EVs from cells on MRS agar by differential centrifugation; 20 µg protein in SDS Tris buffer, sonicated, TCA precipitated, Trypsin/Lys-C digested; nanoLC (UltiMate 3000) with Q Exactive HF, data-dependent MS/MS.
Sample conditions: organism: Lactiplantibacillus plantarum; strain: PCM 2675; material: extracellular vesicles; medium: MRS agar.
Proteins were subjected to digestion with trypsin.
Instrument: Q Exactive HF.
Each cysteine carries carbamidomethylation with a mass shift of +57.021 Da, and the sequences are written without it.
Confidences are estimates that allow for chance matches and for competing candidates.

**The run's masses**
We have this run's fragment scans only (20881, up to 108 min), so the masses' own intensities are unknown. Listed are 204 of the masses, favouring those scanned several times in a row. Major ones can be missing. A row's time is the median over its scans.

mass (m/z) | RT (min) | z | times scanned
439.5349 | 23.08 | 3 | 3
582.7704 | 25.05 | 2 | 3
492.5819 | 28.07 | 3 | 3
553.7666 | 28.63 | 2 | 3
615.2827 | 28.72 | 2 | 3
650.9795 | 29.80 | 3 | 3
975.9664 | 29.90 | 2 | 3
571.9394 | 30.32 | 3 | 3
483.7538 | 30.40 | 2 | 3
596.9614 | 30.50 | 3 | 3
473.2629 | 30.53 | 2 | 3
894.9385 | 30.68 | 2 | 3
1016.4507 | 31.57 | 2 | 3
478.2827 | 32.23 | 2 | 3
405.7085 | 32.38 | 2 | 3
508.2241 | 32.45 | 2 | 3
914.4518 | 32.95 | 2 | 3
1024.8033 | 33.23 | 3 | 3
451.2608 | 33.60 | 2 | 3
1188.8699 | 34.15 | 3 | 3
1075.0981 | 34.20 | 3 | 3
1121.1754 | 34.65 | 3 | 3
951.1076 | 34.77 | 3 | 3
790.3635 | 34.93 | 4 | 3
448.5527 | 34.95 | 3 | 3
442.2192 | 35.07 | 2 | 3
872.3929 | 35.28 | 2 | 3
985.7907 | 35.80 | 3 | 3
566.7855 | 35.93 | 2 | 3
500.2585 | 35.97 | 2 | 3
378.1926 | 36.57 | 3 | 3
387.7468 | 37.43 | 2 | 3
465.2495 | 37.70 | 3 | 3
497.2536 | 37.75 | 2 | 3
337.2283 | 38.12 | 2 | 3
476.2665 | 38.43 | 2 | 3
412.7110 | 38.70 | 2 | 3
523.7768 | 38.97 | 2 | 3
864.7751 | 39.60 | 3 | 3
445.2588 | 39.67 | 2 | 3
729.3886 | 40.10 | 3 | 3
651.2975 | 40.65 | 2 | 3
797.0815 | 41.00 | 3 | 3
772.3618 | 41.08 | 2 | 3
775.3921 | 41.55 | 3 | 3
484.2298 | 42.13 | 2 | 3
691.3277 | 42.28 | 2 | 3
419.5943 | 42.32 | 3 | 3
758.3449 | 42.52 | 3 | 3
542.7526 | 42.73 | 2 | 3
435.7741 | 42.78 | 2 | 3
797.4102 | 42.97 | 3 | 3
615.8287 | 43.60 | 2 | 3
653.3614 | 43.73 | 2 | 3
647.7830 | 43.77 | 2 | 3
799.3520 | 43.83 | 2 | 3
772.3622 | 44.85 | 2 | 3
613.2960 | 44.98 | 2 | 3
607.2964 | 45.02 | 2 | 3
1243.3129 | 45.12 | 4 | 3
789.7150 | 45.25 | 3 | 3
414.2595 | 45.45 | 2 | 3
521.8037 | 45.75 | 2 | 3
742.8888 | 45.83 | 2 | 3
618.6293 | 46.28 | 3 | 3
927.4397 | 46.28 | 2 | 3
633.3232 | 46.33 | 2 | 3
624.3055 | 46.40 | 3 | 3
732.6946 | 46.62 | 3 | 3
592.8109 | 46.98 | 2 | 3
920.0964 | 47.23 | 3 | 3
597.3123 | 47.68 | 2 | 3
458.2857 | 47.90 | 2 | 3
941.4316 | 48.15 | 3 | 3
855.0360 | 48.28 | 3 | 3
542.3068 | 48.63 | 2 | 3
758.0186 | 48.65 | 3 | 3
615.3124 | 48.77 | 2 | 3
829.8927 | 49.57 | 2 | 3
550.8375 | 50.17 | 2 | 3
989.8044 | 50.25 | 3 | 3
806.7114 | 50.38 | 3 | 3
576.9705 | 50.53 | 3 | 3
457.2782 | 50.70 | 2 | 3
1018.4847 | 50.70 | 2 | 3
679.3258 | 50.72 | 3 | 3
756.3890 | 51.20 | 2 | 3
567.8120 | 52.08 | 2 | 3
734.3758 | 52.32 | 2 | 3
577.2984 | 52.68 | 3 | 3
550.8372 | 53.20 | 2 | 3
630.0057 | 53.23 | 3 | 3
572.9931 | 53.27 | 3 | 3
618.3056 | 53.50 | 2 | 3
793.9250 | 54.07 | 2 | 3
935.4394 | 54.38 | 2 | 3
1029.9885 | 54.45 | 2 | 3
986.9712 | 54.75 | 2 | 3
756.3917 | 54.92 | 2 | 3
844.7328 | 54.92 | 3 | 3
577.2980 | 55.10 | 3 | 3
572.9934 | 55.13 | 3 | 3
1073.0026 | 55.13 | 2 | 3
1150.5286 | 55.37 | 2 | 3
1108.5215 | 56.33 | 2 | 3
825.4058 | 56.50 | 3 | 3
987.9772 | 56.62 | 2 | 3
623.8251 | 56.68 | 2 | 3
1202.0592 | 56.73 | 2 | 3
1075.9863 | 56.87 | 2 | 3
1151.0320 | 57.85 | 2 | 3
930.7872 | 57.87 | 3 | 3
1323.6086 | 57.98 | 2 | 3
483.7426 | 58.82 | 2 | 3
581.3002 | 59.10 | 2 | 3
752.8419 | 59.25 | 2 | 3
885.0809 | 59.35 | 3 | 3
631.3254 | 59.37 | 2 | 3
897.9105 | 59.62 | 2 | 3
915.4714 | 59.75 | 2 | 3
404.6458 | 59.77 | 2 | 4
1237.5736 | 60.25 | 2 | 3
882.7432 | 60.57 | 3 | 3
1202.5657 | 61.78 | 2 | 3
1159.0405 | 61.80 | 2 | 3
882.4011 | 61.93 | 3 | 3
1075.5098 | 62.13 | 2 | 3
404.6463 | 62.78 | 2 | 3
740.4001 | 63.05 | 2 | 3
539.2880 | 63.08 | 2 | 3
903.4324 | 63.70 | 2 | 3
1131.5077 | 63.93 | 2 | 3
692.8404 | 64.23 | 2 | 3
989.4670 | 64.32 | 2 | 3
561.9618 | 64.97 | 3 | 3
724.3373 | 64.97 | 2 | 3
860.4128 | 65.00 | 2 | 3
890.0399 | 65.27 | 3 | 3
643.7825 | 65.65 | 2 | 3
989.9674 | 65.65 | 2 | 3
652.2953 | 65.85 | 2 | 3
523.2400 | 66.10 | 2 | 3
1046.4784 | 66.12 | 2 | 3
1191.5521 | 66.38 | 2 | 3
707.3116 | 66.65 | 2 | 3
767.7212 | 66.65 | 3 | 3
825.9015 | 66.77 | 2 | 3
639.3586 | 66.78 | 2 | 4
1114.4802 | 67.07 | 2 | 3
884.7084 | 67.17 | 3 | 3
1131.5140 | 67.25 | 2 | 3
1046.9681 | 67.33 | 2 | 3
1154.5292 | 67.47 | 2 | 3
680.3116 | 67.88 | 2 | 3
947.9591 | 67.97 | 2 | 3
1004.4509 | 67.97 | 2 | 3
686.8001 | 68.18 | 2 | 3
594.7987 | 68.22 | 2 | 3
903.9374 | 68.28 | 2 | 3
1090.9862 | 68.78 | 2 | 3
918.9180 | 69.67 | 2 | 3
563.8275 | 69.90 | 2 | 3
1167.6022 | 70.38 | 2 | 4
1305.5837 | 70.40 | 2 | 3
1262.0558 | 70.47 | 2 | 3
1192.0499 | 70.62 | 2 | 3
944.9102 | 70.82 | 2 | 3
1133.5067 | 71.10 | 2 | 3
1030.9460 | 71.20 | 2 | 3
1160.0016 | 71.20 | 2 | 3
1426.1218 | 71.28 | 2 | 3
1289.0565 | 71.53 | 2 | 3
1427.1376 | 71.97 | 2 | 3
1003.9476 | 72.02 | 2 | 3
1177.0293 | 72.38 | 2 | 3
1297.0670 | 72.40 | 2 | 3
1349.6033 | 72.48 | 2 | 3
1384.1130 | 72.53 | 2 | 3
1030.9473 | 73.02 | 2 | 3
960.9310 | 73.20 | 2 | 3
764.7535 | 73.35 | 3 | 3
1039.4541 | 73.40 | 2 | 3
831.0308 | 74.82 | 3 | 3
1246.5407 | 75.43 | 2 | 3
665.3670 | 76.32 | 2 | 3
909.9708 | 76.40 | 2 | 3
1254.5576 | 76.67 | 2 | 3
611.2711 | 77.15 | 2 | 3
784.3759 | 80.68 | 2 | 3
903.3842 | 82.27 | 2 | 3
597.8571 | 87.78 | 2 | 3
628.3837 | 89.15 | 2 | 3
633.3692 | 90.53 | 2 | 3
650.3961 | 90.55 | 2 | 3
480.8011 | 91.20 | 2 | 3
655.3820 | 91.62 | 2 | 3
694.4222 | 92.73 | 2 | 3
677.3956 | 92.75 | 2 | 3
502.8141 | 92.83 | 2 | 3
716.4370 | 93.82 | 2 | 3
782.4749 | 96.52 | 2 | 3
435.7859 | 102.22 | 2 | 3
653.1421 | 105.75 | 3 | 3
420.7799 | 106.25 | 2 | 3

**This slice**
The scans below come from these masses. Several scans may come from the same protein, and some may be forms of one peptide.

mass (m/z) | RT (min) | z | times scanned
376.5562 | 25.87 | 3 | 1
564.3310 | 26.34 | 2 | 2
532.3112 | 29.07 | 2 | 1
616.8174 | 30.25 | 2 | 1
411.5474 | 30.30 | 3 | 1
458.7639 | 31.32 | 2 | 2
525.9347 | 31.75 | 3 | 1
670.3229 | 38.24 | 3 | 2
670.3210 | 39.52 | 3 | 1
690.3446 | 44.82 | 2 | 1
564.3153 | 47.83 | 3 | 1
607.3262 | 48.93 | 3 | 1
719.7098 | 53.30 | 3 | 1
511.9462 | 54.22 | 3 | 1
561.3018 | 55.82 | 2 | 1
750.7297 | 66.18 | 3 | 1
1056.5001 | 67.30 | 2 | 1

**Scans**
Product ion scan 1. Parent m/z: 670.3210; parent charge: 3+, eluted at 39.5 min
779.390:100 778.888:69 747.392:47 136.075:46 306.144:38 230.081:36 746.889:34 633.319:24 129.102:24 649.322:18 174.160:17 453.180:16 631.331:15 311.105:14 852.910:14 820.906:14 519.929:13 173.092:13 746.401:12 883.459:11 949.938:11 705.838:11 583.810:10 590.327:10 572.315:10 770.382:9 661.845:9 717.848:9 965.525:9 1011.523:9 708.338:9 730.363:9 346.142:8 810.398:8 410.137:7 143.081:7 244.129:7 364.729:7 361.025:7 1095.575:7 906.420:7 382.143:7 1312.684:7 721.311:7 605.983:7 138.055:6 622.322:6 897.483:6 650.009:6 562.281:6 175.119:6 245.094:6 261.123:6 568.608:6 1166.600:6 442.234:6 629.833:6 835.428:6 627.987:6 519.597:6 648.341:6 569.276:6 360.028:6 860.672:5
Explained peaks: [(562.281, "y5"), (633.319, "y6 +A"), (746.401, "y7 +I"), (883.459, "y8 +H"), (442.234, "y8++"), (1011.523, "y9 +Q"), (1312.684, "y12 +TTV"), (730.363, "y13++ +M(ox)"), (778.888, "y14++ +P"), (568.608, "y15+++ +M(ox)"), (143.081, "b2 +AA"), (306.144, "b3 +Y"), (453.180, "b4 +M(ox)"), (129.102, "y1-H2O"), (746.889, "y14-CH4SO++"), (770.382, "y14-NH3++"), (244.129, "int. ATA"), (346.142, "int. PM(ox)T"), (382.143, "int. AYM(ox)"), (136.075, "imm. Y"), (747.392, "y14-CH4SO++ isotope"), (779.390, "y14++ isotope")]
Assignment: AAYM(ox)PM(ox)TTVQHIATANEK (near certain)

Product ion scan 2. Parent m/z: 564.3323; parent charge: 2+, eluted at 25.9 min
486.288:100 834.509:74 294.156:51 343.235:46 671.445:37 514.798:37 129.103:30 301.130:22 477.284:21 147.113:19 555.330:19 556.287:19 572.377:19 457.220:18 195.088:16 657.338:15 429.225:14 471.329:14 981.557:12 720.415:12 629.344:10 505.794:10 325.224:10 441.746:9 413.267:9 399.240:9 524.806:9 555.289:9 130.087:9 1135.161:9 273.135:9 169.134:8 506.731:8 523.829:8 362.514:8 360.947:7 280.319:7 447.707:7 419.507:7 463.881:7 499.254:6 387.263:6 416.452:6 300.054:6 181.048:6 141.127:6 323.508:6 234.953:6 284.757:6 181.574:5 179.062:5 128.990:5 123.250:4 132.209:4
Explained peaks: [(147.113, "y1 +K"), (343.235, "y3 +PV"), (471.329, "y4 +K"), (572.377, "y5 +T"), (671.445, "y6 +V"), (834.509, "y7 +Y"), (486.288, "y8++ +H"), (514.798, "y9++ +G"), (294.156, "b3 +VGH"), (457.220, "b4 +Y"), (556.287, "b5 +V"), (657.338, "b6 +T"), (441.746, "b8++ +KP"), (981.557, "b9 +V"), (130.087, "y1-NH3"), (325.224, "y3-H2O"), (477.284, "y8-H2O++"), (505.794, "y9-H2O++"), (129.103, "a2"), (429.225, "a4"), (629.344, "a6"), (555.330, "parent-H2O++"), (195.088, "int. GH"), (273.135, "int. HY-CO"), (301.130, "int. HY")]
Assignment: VGHYVTKPVK (near certain)

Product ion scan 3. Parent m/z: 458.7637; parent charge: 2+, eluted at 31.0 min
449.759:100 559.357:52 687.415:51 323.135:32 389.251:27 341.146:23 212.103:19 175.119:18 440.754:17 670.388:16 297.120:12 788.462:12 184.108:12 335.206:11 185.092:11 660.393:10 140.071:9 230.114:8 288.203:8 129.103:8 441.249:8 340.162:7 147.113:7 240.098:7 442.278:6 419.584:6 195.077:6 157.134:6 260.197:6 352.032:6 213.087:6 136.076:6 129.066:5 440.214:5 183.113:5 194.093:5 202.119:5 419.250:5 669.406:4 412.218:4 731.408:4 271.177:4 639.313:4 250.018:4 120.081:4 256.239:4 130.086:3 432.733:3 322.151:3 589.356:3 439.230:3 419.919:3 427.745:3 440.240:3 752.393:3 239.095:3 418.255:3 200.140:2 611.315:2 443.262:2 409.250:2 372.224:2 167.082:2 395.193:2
Explained peaks: [(175.119, "y1 +R"), (288.203, "y2 +I"), (389.251, "y3 +T"), (559.357, "y5 +VA"), (687.415, "y6 +Q"), (788.462, "y7 +T"), (230.114, "b2 +QT"), (271.177, "y2-NH3"), (372.224, "y3-NH3"), (442.278, "y4-H2O"), (443.262, "y4-NH3"), (669.406, "y6-H2O"), (670.388, "y6-NH3"), (335.206, "y6-H2O++"), (212.103, "b2-H2O"), (213.087, "b2-NH3"), (340.162, "b3-H2O"), (341.146, "b3-NH3"), (439.230, "b4-H2O"), (440.214, "b4-NH3"), (611.315, "b6-H2O"), (202.119, "a2"), (449.759, "parent-H2O++")]
Assignment: QTQVATIR (near certain)

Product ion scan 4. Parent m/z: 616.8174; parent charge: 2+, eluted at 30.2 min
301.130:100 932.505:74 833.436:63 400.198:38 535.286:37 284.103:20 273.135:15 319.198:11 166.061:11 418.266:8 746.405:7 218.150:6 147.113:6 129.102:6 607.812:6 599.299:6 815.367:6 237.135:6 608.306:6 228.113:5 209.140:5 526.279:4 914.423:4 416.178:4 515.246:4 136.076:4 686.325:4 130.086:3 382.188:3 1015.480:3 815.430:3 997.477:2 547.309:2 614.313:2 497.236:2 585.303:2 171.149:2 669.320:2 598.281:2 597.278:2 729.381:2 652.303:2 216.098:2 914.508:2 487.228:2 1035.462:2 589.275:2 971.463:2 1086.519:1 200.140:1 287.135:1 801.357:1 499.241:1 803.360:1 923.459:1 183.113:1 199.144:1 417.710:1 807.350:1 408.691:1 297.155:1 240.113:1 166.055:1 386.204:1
Explained peaks: [(147.113, "y1 +K"), (218.150, "y2 +A"), (319.198, "y3 +T"), (418.266, "y4 +V"), (547.309, "y5 +E"), (746.405, "y7 +QA"), (833.436, "y8 +S"), (932.505, "y9 +V"), (535.286, "y10++ +H"), (301.130, "b2 +YH"), (400.198, "b3 +V"), (487.228, "b4 +S"), (686.325, "b6 +QA"), (815.367, "b7 +E"), (1015.480, "b9 +VT"), (1086.519, "b10 +A"), (129.102, "y1-H2O"), (130.086, "y1-NH3"), (200.140, "y2-H2O"), (729.381, "y7-NH3"), (815.430, "y8-H2O"), (526.279, "y10-H2O++"), (382.188, "b3-H2O"), (597.278, "b5-H2O"), (997.477, "b9-H2O"), (499.241, "b9-H2O++"), (273.135, "a2"), (607.812, "parent-H2O++"), (608.306, "parent-NH3++"), (209.140, "int. HV-CO"), (216.098, "int. SQ"), (237.135, "int. HV"), (287.135, "int. SQA"), (386.204, "int. VSQA"), (416.178, "int. SQAE"), (136.076, "imm. Y")]
Assignment: YHVSQAEVTAK (near certain)

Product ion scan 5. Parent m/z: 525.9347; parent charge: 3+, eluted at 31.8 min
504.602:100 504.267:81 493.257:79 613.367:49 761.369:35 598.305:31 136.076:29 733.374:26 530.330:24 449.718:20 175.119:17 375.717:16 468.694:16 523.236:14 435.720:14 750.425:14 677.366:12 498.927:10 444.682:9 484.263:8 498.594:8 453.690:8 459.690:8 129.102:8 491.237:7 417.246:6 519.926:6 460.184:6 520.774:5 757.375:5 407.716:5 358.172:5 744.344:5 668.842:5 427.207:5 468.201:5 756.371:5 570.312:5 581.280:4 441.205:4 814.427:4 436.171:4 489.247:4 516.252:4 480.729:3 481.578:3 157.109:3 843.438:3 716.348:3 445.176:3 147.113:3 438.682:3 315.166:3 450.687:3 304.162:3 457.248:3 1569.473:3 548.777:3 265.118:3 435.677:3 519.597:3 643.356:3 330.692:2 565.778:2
Explained peaks: [(175.119, "y1 +R"), (304.162, "y2 +E"), (417.246, "y3 +L"), (530.330, "y4 +I"), (677.366, "y5 +M(ox)"), (814.427, "y6 +H"), (407.716, "y6++"), (489.247, "y7++ +Y"), (484.263, "b5"), (598.305, "b6 +N"), (761.369, "b7 +Y"), (449.718, "b8++ +H"), (523.236, "b9++ +M(ox)"), (157.109, "y1-H2O"), (613.367, "y5-CH4SO"), (750.425, "y6-CH4SO"), (375.717, "y6-CH4SO++"), (457.248, "y7-CH4SO++"), (581.280, "b6-NH3"), (744.344, "b7-NH3"), (441.205, "b8-NH3++"), (570.312, "a6"), (733.374, "a7"), (504.267, "parent-CH4SO+++"), (519.597, "parent-H2O+++"), (519.926, "parent-NH3+++"), (136.076, "imm. Y"), (504.602, "parent-CH4SO+++ isotope")]
Assignment: RQAGANYHM(ox)ILER at M+1 (near certain)

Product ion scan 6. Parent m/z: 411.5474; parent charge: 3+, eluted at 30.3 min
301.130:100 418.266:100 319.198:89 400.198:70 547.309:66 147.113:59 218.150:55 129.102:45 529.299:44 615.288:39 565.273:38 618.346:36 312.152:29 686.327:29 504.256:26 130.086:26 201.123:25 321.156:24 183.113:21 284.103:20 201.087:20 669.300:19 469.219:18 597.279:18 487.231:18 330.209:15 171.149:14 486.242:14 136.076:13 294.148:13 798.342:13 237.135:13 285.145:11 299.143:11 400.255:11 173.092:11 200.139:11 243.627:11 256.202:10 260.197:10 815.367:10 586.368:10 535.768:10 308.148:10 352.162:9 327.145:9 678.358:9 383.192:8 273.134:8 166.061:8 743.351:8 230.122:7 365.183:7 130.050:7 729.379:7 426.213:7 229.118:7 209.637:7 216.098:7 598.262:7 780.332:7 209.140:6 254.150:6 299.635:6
Same neutral mass as scan 4, at another charge and at about the same time. Recurring here: that scan's b4, b6, b7, y1, y2, y3, y4 and y5.
Explained peaks: [(147.113, "y1 +K"), (218.150, "y2 +A"), (319.198, "y3 +T"), (418.266, "y4 +V"), (209.637, "y4++"), (547.309, "y5 +E"), (618.346, "y6 +A"), (301.130, "b2 +YH"), (400.198, "b3 +V"), (487.231, "b4 +S"), (615.288, "b5 +Q"), (308.148, "b5++"), (686.327, "b6 +A"), (815.367, "b7 +E"), (129.102, "y1-H2O"), (130.086, "y1-NH3"), (200.139, "y2-H2O"), (201.123, "y2-NH3"), (400.255, "y4-H2O"), (529.299, "y5-H2O"), (729.379, "y7-NH3"), (469.219, "b4-H2O"), (597.279, "b5-H2O"), (598.262, "b5-NH3"), (299.143, "b5-H2O++"), (299.635, "b5-NH3++"), (669.300, "b6-NH3"), (798.342, "b7-NH3"), (273.134, "a2"), (173.092, "int. TA"), (201.087, "int. AE"), (209.140, "int. HV-CO"), (216.098, "int. SQ"), (229.118, "int. EV"), (237.135, "int. HV"), (136.076, "imm. Y")]
Assignment: YHVSQAEVTAK (near certain)

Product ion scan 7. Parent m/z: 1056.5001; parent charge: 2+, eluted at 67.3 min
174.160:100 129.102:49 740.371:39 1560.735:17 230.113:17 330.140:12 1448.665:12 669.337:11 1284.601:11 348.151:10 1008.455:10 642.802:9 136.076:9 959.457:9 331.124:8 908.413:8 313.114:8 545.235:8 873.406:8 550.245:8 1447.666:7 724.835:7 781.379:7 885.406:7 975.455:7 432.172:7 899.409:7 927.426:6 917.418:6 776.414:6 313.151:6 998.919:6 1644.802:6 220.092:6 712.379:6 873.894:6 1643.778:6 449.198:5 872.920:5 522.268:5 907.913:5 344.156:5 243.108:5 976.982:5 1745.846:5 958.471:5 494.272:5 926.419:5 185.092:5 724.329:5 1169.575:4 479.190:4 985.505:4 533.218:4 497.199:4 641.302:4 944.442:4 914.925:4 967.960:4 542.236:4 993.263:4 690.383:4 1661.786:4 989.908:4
Explained peaks: [(220.092, "y2 +NS"), (348.151, "y3 +Q"), (449.198, "y4 +T"), (550.245, "y5 +T"), (522.268, "b5"), (669.337, "b6 +F"), (740.371, "b7 +A"), (1169.575, "b11"), (1284.601, "b12 +D"), (642.802, "b12++"), (1447.666, "b13 +Y"), (724.329, "b13++"), (1560.735, "b14 +L"), (1661.786, "b15 +T"), (330.140, "y3-H2O"), (331.124, "y3-NH3"), (432.172, "y4-NH3"), (533.218, "y5-NH3"), (1643.778, "b15-H2O"), (872.920, "b16-H2O++"), (873.406, "b16-NH3++"), (494.272, "a5"), (712.379, "a7"), (344.156, "int. TQN"), (545.235, "int. PAFND"), (136.076, "imm. Y"), (724.835, "b13++ isotope"), (1448.665, "b13 isotope")]
Assignment: VVDAHFAPAFNDYLTTQNS at M+2 (near certain)

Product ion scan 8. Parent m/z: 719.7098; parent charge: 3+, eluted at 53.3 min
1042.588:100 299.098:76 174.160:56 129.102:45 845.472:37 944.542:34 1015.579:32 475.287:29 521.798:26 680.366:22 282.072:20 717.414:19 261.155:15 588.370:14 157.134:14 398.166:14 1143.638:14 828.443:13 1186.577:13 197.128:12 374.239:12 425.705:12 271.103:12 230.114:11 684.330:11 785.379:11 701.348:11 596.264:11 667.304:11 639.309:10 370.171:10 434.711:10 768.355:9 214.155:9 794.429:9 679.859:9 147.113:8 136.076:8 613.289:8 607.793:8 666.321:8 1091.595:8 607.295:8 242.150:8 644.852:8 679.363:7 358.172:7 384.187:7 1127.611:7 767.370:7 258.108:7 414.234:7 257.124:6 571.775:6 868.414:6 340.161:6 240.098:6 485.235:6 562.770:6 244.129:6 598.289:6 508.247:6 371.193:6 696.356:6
Explained peaks: [(147.113, "y1 +K"), (261.155, "y2 +N"), (374.239, "y3 +L"), (475.287, "y4 +T"), (588.370, "y5 +L"), (717.414, "y6 +E"), (845.472, "y7 +Q"), (944.542, "y8 +V"), (1015.579, "y9 +A"), (1143.638, "y10 +Q"), (242.150, "b2 +QI"), (371.193, "b3 +E"), (485.235, "b4 +N"), (613.289, "b5 +Q"), (684.330, "b6 +A"), (785.379, "b7 +T"), (129.102, "y1-H2O"), (244.129, "y2-NH3"), (828.443, "y7-NH3"), (414.234, "y7-H2O++"), (596.264, "b5-NH3"), (666.321, "b6-H2O"), (667.304, "b6-NH3"), (767.370, "b7-H2O"), (768.355, "b7-NH3"), (868.414, "b8-H2O"), (214.155, "a2"), (340.161, "int. TQQ-H2O"), (358.172, "int. TQQ")]
Assignment: QIENQATTQQAVQELTLNK (near certain)

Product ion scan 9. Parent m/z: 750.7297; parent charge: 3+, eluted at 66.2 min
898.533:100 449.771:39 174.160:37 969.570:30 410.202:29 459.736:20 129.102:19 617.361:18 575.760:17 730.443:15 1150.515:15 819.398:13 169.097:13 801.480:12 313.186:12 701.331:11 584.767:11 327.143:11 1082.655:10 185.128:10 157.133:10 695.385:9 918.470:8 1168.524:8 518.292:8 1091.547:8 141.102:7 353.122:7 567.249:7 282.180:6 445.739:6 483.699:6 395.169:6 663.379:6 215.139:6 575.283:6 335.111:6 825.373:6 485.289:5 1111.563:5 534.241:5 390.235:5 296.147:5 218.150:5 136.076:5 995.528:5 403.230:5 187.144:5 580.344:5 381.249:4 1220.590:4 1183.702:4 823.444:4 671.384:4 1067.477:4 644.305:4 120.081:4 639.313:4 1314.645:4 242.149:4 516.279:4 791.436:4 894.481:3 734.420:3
Explained peaks: [(218.150, "y2 +AK"), (390.235, "y4 +AT"), (518.292, "y5 +Q"), (617.361, "y6 +V"), (730.443, "y7 +I"), (801.480, "y8 +A"), (898.533, "y9 +P"), (449.771, "y9++"), (969.570, "y10 +A"), (485.289, "y10++"), (1082.655, "y11 +L"), (1183.702, "y12 +T"), (185.128, "b2 +LA"), (313.186, "b3 +Q"), (575.283, "b5 +FD"), (825.373, "b7 +SY"), (1067.477, "b9 +NQ"), (1168.524, "b10 +T"), (129.102, "y1-H2O"), (644.305, "b6-H2O"), (1150.515, "b10-H2O"), (157.133, "a2"), (141.102, "int. AP-CO"), (169.097, "int. AP"), (187.144, "int. TL-CO"), (215.139, "int. TL"), (282.180, "int. LAP"), (381.249, "int. PAIV"), (580.344, "int. PAIVQA"), (120.081, "imm. F"), (136.076, "imm. Y")]
Assignment: LAQFDSYNQTLAPAIVQATAK (near certain)

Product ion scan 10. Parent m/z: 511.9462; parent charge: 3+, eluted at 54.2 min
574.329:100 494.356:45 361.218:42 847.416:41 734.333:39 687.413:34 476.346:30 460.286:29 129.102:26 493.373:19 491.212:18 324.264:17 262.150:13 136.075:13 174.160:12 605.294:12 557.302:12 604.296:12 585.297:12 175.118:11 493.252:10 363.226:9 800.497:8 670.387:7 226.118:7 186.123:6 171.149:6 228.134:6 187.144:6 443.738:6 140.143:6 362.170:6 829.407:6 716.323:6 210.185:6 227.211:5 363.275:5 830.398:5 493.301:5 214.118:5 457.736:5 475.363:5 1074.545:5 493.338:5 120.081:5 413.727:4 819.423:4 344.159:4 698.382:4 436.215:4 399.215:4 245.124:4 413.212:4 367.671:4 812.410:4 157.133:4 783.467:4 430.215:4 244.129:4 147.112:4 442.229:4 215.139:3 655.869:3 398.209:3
Explained peaks: [(175.118, "y1 +R"), (262.150, "y2 +S"), (361.218, "y3 +V"), (460.286, "y4 +V"), (574.329, "y5 +N"), (687.413, "y6 +I"), (800.497, "y7 +I"), (244.129, "b2 +DK"), (442.229, "b4 +PT"), (605.294, "b5 +Y"), (734.333, "b6 +E"), (367.671, "b6++"), (847.416, "b7 +I"), (1074.545, "b9 +IN"), (245.124, "y2-NH3"), (557.302, "y5-NH3"), (670.387, "y6-NH3"), (783.467, "y7-NH3"), (226.118, "b2-H2O"), (716.323, "b6-H2O"), (829.407, "b7-H2O"), (830.398, "b7-NH3"), (819.423, "a7"), (186.123, "int. NV-CO"), (214.118, "int. NV"), (228.134, "int. IN"), (344.159, "int. PTY-H2O"), (362.170, "int. PTY"), (491.212, "int. PTYE"), (604.296, "int. PTYEI"), (136.075, "imm. Y")]
Assignment: DKPTYEIINVVSR (near certain)

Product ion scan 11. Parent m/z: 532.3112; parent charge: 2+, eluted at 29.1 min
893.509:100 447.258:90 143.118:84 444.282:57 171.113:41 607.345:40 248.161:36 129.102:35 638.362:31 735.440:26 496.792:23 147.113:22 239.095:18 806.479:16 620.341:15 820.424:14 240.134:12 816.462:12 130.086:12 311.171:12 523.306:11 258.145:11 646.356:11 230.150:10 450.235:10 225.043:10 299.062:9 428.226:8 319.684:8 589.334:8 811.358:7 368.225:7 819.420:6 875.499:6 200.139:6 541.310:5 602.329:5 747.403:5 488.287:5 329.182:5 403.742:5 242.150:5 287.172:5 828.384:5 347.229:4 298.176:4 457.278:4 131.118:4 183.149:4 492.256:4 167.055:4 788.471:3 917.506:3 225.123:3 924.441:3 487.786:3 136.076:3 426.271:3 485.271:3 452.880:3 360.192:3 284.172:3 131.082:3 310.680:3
Explained peaks: [(147.113, "y1 +K"), (248.161, "y2 +T"), (347.229, "y3 +V"), (444.282, "y4 +P"), (607.345, "y5 +Y"), (735.440, "y6 +K"), (368.225, "y6++"), (806.479, "y7 +A"), (403.742, "y7++"), (893.509, "y8 +S"), (447.258, "y8++"), (496.792, "y9++ +V"), (171.113, "b2 +AV"), (258.145, "b3 +S"), (329.182, "b4 +A"), (457.278, "b5 +K"), (620.341, "b6 +Y"), (816.462, "b8 +PV"), (917.506, "b9 +T"), (129.102, "y1-H2O"), (130.086, "y1-NH3"), (426.271, "y4-H2O"), (589.334, "y5-H2O"), (788.471, "y7-H2O"), (875.499, "y8-H2O"), (487.786, "y9-H2O++"), (240.134, "b3-H2O"), (311.171, "b4-H2O"), (602.329, "b6-H2O"), (143.118, "a2"), (230.150, "a3"), (523.306, "parent-H2O++"), (200.139, "int. AK"), (287.172, "int. SAK"), (298.176, "int. PVT"), (360.192, "int. YPV"), (450.235, "int. SAKY"), (488.287, "int. KYPV"), (136.076, "imm. Y")]
Assignment: AVSAKYPVTK (near certain)

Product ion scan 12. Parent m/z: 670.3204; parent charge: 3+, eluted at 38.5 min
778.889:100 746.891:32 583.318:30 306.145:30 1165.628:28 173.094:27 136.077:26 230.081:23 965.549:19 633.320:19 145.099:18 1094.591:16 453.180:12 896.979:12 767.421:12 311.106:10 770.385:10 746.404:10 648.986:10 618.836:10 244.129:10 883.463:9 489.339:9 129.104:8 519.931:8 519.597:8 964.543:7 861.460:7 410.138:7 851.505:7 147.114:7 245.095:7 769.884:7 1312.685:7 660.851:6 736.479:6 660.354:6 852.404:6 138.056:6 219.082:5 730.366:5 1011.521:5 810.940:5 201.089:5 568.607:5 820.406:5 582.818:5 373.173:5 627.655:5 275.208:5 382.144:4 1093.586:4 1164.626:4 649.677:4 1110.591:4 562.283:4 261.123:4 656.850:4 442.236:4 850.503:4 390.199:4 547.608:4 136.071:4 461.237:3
Same precursor as scan 1. Shared peaks include that scan's y7, y8, y8++, y9, y12, y13++, y14++ and y15+++.
Explained peaks: [(147.114, "y1 +K"), (390.199, "y3 +NE"), (461.237, "y4 +A"), (562.283, "y5 +T"), (633.320, "y6 +A"), (746.404, "y7 +I"), (883.463, "y8 +H"), (442.236, "y8++"), (1011.521, "y9 +Q"), (1110.591, "y10 +V"), (1312.685, "y12 +TT"), (656.850, "y12++"), (730.366, "y13++ +M(ox)"), (778.889, "y14++ +P"), (852.404, "y15++ +M(ox)"), (568.607, "y15+++"), (306.145, "b3 +AAY"), (453.180, "b4 +M(ox)"), (129.104, "y1-H2O"), (373.173, "y3-NH3"), (746.891, "y14-CH4SO++"), (769.884, "y14-H2O++"), (770.385, "y14-NH3++"), (820.406, "y15-CH4SO++"), (648.986, "parent-CH4SO+++"), (382.144, "int. AYM(ox)"), (136.077, "imm. Y")]
Assignment: AAYM(ox)PM(ox)TTVQHIATANEK (near certain)
Probably mixed in: TAAENDFVTLKK [z=2] - b2 173.094, b3 244.129, y2 275.208, y4 489.339, y7 850.503, y8 964.543, y9 1093.586, y10 1164.626

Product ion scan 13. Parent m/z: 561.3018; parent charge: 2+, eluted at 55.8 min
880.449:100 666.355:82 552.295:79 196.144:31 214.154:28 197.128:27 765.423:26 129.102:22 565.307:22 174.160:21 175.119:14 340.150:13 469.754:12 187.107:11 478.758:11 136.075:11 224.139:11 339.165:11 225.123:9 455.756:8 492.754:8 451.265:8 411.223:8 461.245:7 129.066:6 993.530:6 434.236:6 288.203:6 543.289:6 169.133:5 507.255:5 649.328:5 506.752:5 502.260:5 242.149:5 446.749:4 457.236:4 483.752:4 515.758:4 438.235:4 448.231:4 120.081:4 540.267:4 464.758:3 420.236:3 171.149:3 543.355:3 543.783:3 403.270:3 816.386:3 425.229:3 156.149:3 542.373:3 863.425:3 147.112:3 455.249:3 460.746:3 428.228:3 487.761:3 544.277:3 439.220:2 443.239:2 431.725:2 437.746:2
Explained peaks: [(175.119, "y1 +R"), (288.203, "y2 +L"), (451.265, "y3 +Y"), (565.307, "y4 +N"), (666.355, "y5 +T"), (765.423, "y6 +V"), (880.449, "y7 +D"), (993.530, "y8 +I"), (242.149, "b2 +QI"), (434.236, "y3-NH3"), (649.328, "y5-NH3"), (863.425, "y7-NH3"), (431.725, "y7-H2O++"), (224.139, "b2-H2O"), (225.123, "b2-NH3"), (339.165, "b3-H2O"), (340.150, "b3-NH3"), (438.235, "b4-H2O"), (439.220, "b4-NH3"), (540.267, "b5-NH3"), (816.386, "b7-H2O"), (214.154, "a2"), (552.295, "parent-H2O++"), (136.075, "imm. Y")]
Assignment: QIDVTNYLR (near certain)

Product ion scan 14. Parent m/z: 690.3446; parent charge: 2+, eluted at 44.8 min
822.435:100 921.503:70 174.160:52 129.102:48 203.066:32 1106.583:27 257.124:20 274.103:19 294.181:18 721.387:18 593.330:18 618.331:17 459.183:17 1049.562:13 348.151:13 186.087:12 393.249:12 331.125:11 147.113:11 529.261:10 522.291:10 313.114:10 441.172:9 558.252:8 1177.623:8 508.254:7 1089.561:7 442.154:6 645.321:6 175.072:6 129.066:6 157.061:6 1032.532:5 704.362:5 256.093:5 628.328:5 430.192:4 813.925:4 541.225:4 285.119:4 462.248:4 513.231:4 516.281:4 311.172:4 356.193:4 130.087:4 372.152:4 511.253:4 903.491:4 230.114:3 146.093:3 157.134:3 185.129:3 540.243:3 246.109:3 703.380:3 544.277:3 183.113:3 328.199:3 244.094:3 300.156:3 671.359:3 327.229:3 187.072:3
Explained peaks: [(147.113, "y1 +K"), (294.181, "y2 +F"), (393.249, "y3 +V"), (522.291, "y4 +E"), (593.330, "y5 +A"), (721.387, "y6 +Q"), (822.435, "y7 +T"), (921.503, "y8 +V"), (1049.562, "y9 +Q"), (1106.583, "y10 +G"), (1177.623, "y11 +A"), (203.066, "b2 +SD"), (274.103, "b3 +A"), (331.125, "b4 +G"), (459.183, "b5 +Q"), (558.252, "b6 +V"), (129.102, "y1-H2O"), (130.087, "y1-NH3"), (703.380, "y6-H2O"), (704.362, "y6-NH3"), (903.491, "y8-H2O"), (1032.532, "y9-NH3"), (516.281, "y9-H2O++"), (1089.561, "y10-NH3"), (256.093, "b3-H2O"), (313.114, "b4-H2O"), (441.172, "b5-H2O"), (442.154, "b5-NH3"), (540.243, "b6-H2O"), (541.225, "b6-NH3"), (175.072, "a2"), (246.109, "a3"), (129.066, "int. AG"), (186.087, "int. GQ"), (187.072, "int. DA"), (230.114, "int. TQ"), (244.094, "int. DAG"), (257.124, "int. AGQ"), (300.156, "int. AEV"), (356.193, "int. AGQV"), (372.152, "int. DAGQ"), (430.192, "int. TQAE")]
Assignment: SDAGQVTQAEVFK (near certain)

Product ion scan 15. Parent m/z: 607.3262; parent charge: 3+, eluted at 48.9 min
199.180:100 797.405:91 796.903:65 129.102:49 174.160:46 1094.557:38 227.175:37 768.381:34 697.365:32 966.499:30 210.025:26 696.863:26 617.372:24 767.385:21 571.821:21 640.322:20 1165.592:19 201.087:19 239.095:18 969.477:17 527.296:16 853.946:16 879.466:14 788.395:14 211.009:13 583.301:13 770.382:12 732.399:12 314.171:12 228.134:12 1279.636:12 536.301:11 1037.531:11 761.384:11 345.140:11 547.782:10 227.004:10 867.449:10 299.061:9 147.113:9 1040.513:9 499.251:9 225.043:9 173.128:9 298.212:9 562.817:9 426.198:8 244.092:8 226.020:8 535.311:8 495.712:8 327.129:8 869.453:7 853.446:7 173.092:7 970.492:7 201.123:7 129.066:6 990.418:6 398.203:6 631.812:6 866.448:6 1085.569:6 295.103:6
Explained peaks: [(147.113, "y1 +K"), (617.372, "y5"), (732.399, "y6 +D"), (879.466, "y7 +F"), (966.499, "y8 +S"), (1037.531, "y9 +A"), (1094.557, "y10 +G"), (547.782, "y10++"), (1165.592, "y11 +A"), (583.301, "y11++"), (1279.636, "y12 +N"), (640.322, "y12++"), (696.863, "y13++ +L"), (761.384, "y14++ +E"), (796.903, "y15++ +A"), (853.446, "y16++ +I"), (227.175, "b2 +II"), (298.212, "b3 +A"), (129.102, "y1-H2O"), (631.812, "y12-NH3++"), (788.395, "y15-NH3++"), (199.180, "a2"), (129.066, "int. AG"), (173.092, "int. AE-CO"), (201.087, "int. AE"), (228.134, "int. LN"), (314.171, "int. IAE"), (697.365, "y13++ isotope"), (797.405, "y15++ isotope"), (853.946, "y16++ isotope")]
Assignment: IIAELNAGASFDSQVRK at M+1 (very likely)

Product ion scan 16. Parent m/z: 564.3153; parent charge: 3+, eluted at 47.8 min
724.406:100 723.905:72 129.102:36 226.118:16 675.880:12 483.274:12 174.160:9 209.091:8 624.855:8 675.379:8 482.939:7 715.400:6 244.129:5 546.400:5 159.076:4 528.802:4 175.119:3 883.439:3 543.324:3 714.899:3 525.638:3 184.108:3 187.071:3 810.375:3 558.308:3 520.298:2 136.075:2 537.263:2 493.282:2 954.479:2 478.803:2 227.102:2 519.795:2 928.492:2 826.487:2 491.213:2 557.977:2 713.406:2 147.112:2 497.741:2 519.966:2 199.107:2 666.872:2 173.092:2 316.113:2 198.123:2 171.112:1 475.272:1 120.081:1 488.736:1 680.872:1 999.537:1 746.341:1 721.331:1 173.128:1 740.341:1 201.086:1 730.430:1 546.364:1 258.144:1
Explained peaks: [(175.119, "y1 +R"), (730.430, "y6"), (478.803, "y8++ +II"), (543.324, "y9++ +E"), (624.855, "y10++ +Y"), (675.379, "y11++ +T"), (723.905, "y12++ +P"), (482.939, "y12+++"), (525.638, "y13+++ +K"), (244.129, "b2 +DK"), (713.406, "y6-NH3"), (826.487, "y7-NH3"), (714.899, "y12-H2O++"), (226.118, "b2-H2O"), (227.102, "b2-NH3"), (557.977, "parent-H2O+++"), (558.308, "parent-NH3+++"), (491.213, "int. PTYE"), (136.075, "imm. Y"), (483.274, "y12+++ isotope"), (675.880, "y11++ isotope"), (715.400, "y12-H2O++ isotope"), (724.406, "y12++ isotope")]
Assignment: DKPTYEIINVVSRR at M+1 (near certain)

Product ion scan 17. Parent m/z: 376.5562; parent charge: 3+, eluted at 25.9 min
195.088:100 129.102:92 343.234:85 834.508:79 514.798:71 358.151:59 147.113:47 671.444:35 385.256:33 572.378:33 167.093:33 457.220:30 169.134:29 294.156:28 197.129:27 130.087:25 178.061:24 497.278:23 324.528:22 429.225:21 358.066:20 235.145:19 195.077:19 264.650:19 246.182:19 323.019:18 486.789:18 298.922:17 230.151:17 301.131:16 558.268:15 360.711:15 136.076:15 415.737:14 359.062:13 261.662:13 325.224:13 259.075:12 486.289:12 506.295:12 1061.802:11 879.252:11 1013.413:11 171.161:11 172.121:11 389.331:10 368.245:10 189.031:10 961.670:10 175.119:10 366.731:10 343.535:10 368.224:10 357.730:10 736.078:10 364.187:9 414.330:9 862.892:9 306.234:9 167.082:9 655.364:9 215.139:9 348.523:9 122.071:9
The same neutral mass as scan 2, in a different charge state and at about the same time. Recurring here: scan 2's b4, y1, y3, y5, y6, y7, y8++ and y9++.
Explained peaks: [(147.113, "y1 +K"), (246.182, "y2 +V"), (343.234, "y3 +P"), (172.121, "y3++"), (572.378, "y5 +TK"), (671.444, "y6 +V"), (834.508, "y7 +Y"), (486.289, "y8++ +H"), (324.528, "y8+++"), (514.798, "y9++ +G"), (343.535, "y9+++"), (294.156, "b3 +VGH"), (457.220, "b4 +Y"), (130.087, "y1-NH3"), (325.224, "y3-H2O"), (129.102, "a2"), (429.225, "a4"), (167.093, "int. GH-CO"), (169.134, "int. PV-CO"), (195.088, "int. GH"), (197.129, "int. PV"), (230.151, "int. TK"), (301.131, "int. HY"), (358.151, "int. GHY"), (364.187, "int. YVT"), (136.076, "imm. Y")]
Assignment: VGHYVTKPVK (near certain)

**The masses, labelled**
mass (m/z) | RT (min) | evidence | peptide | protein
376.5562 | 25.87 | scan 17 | VGHYVTKPVK | prsA2
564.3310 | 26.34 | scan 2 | VGHYVTKPVK | prsA2
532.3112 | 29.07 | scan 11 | AVSAKYPVTK | prsA2
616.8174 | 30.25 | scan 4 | YHVSQAEVTAK | prsA2
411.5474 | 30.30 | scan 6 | YHVSQAEVTAK | prsA2
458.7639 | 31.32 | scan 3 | QTQVATIR | prsA2
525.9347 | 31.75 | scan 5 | RQAGANYHM(ox)ILER at M+1 | prsA2
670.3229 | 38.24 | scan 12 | AAYM(ox)PM(ox)TTVQHIATANEK | a variant or close relative of prsA2
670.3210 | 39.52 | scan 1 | AAYM(ox)PM(ox)TTVQHIATANEK | a variant or close relative of prsA2
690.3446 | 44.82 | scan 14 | SDAGQVTQAEVFK | prsA2
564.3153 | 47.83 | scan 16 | DKPTYEIINVVSRR at M+1 | prsA2
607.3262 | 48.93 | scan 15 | IIAELNAGASFDSQVRK at M+1 | prsA2
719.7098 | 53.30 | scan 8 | QIENQATTQQAVQELTLNK | prsA2
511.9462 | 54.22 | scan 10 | DKPTYEIINVVSR | prsA2
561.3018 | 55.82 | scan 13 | QIDVTNYLR | prsA2
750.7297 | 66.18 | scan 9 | LAQFDSYNQTLAPAIVQATAK | prsA2
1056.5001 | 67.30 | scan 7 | VVDAHFAPAFNDYLTTQNS at M+2 | prsA2

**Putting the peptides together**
- Scans 1, 2, 3, 4, 5, 6, 7, 8, 9, 10, 11, 12, 13, 14, 15, 16 and 17: 14 peptides of Foldase protein PrsA 2 (prsA2, Q88T16, Lactiplantibacillus plantarum) or of its close relatives.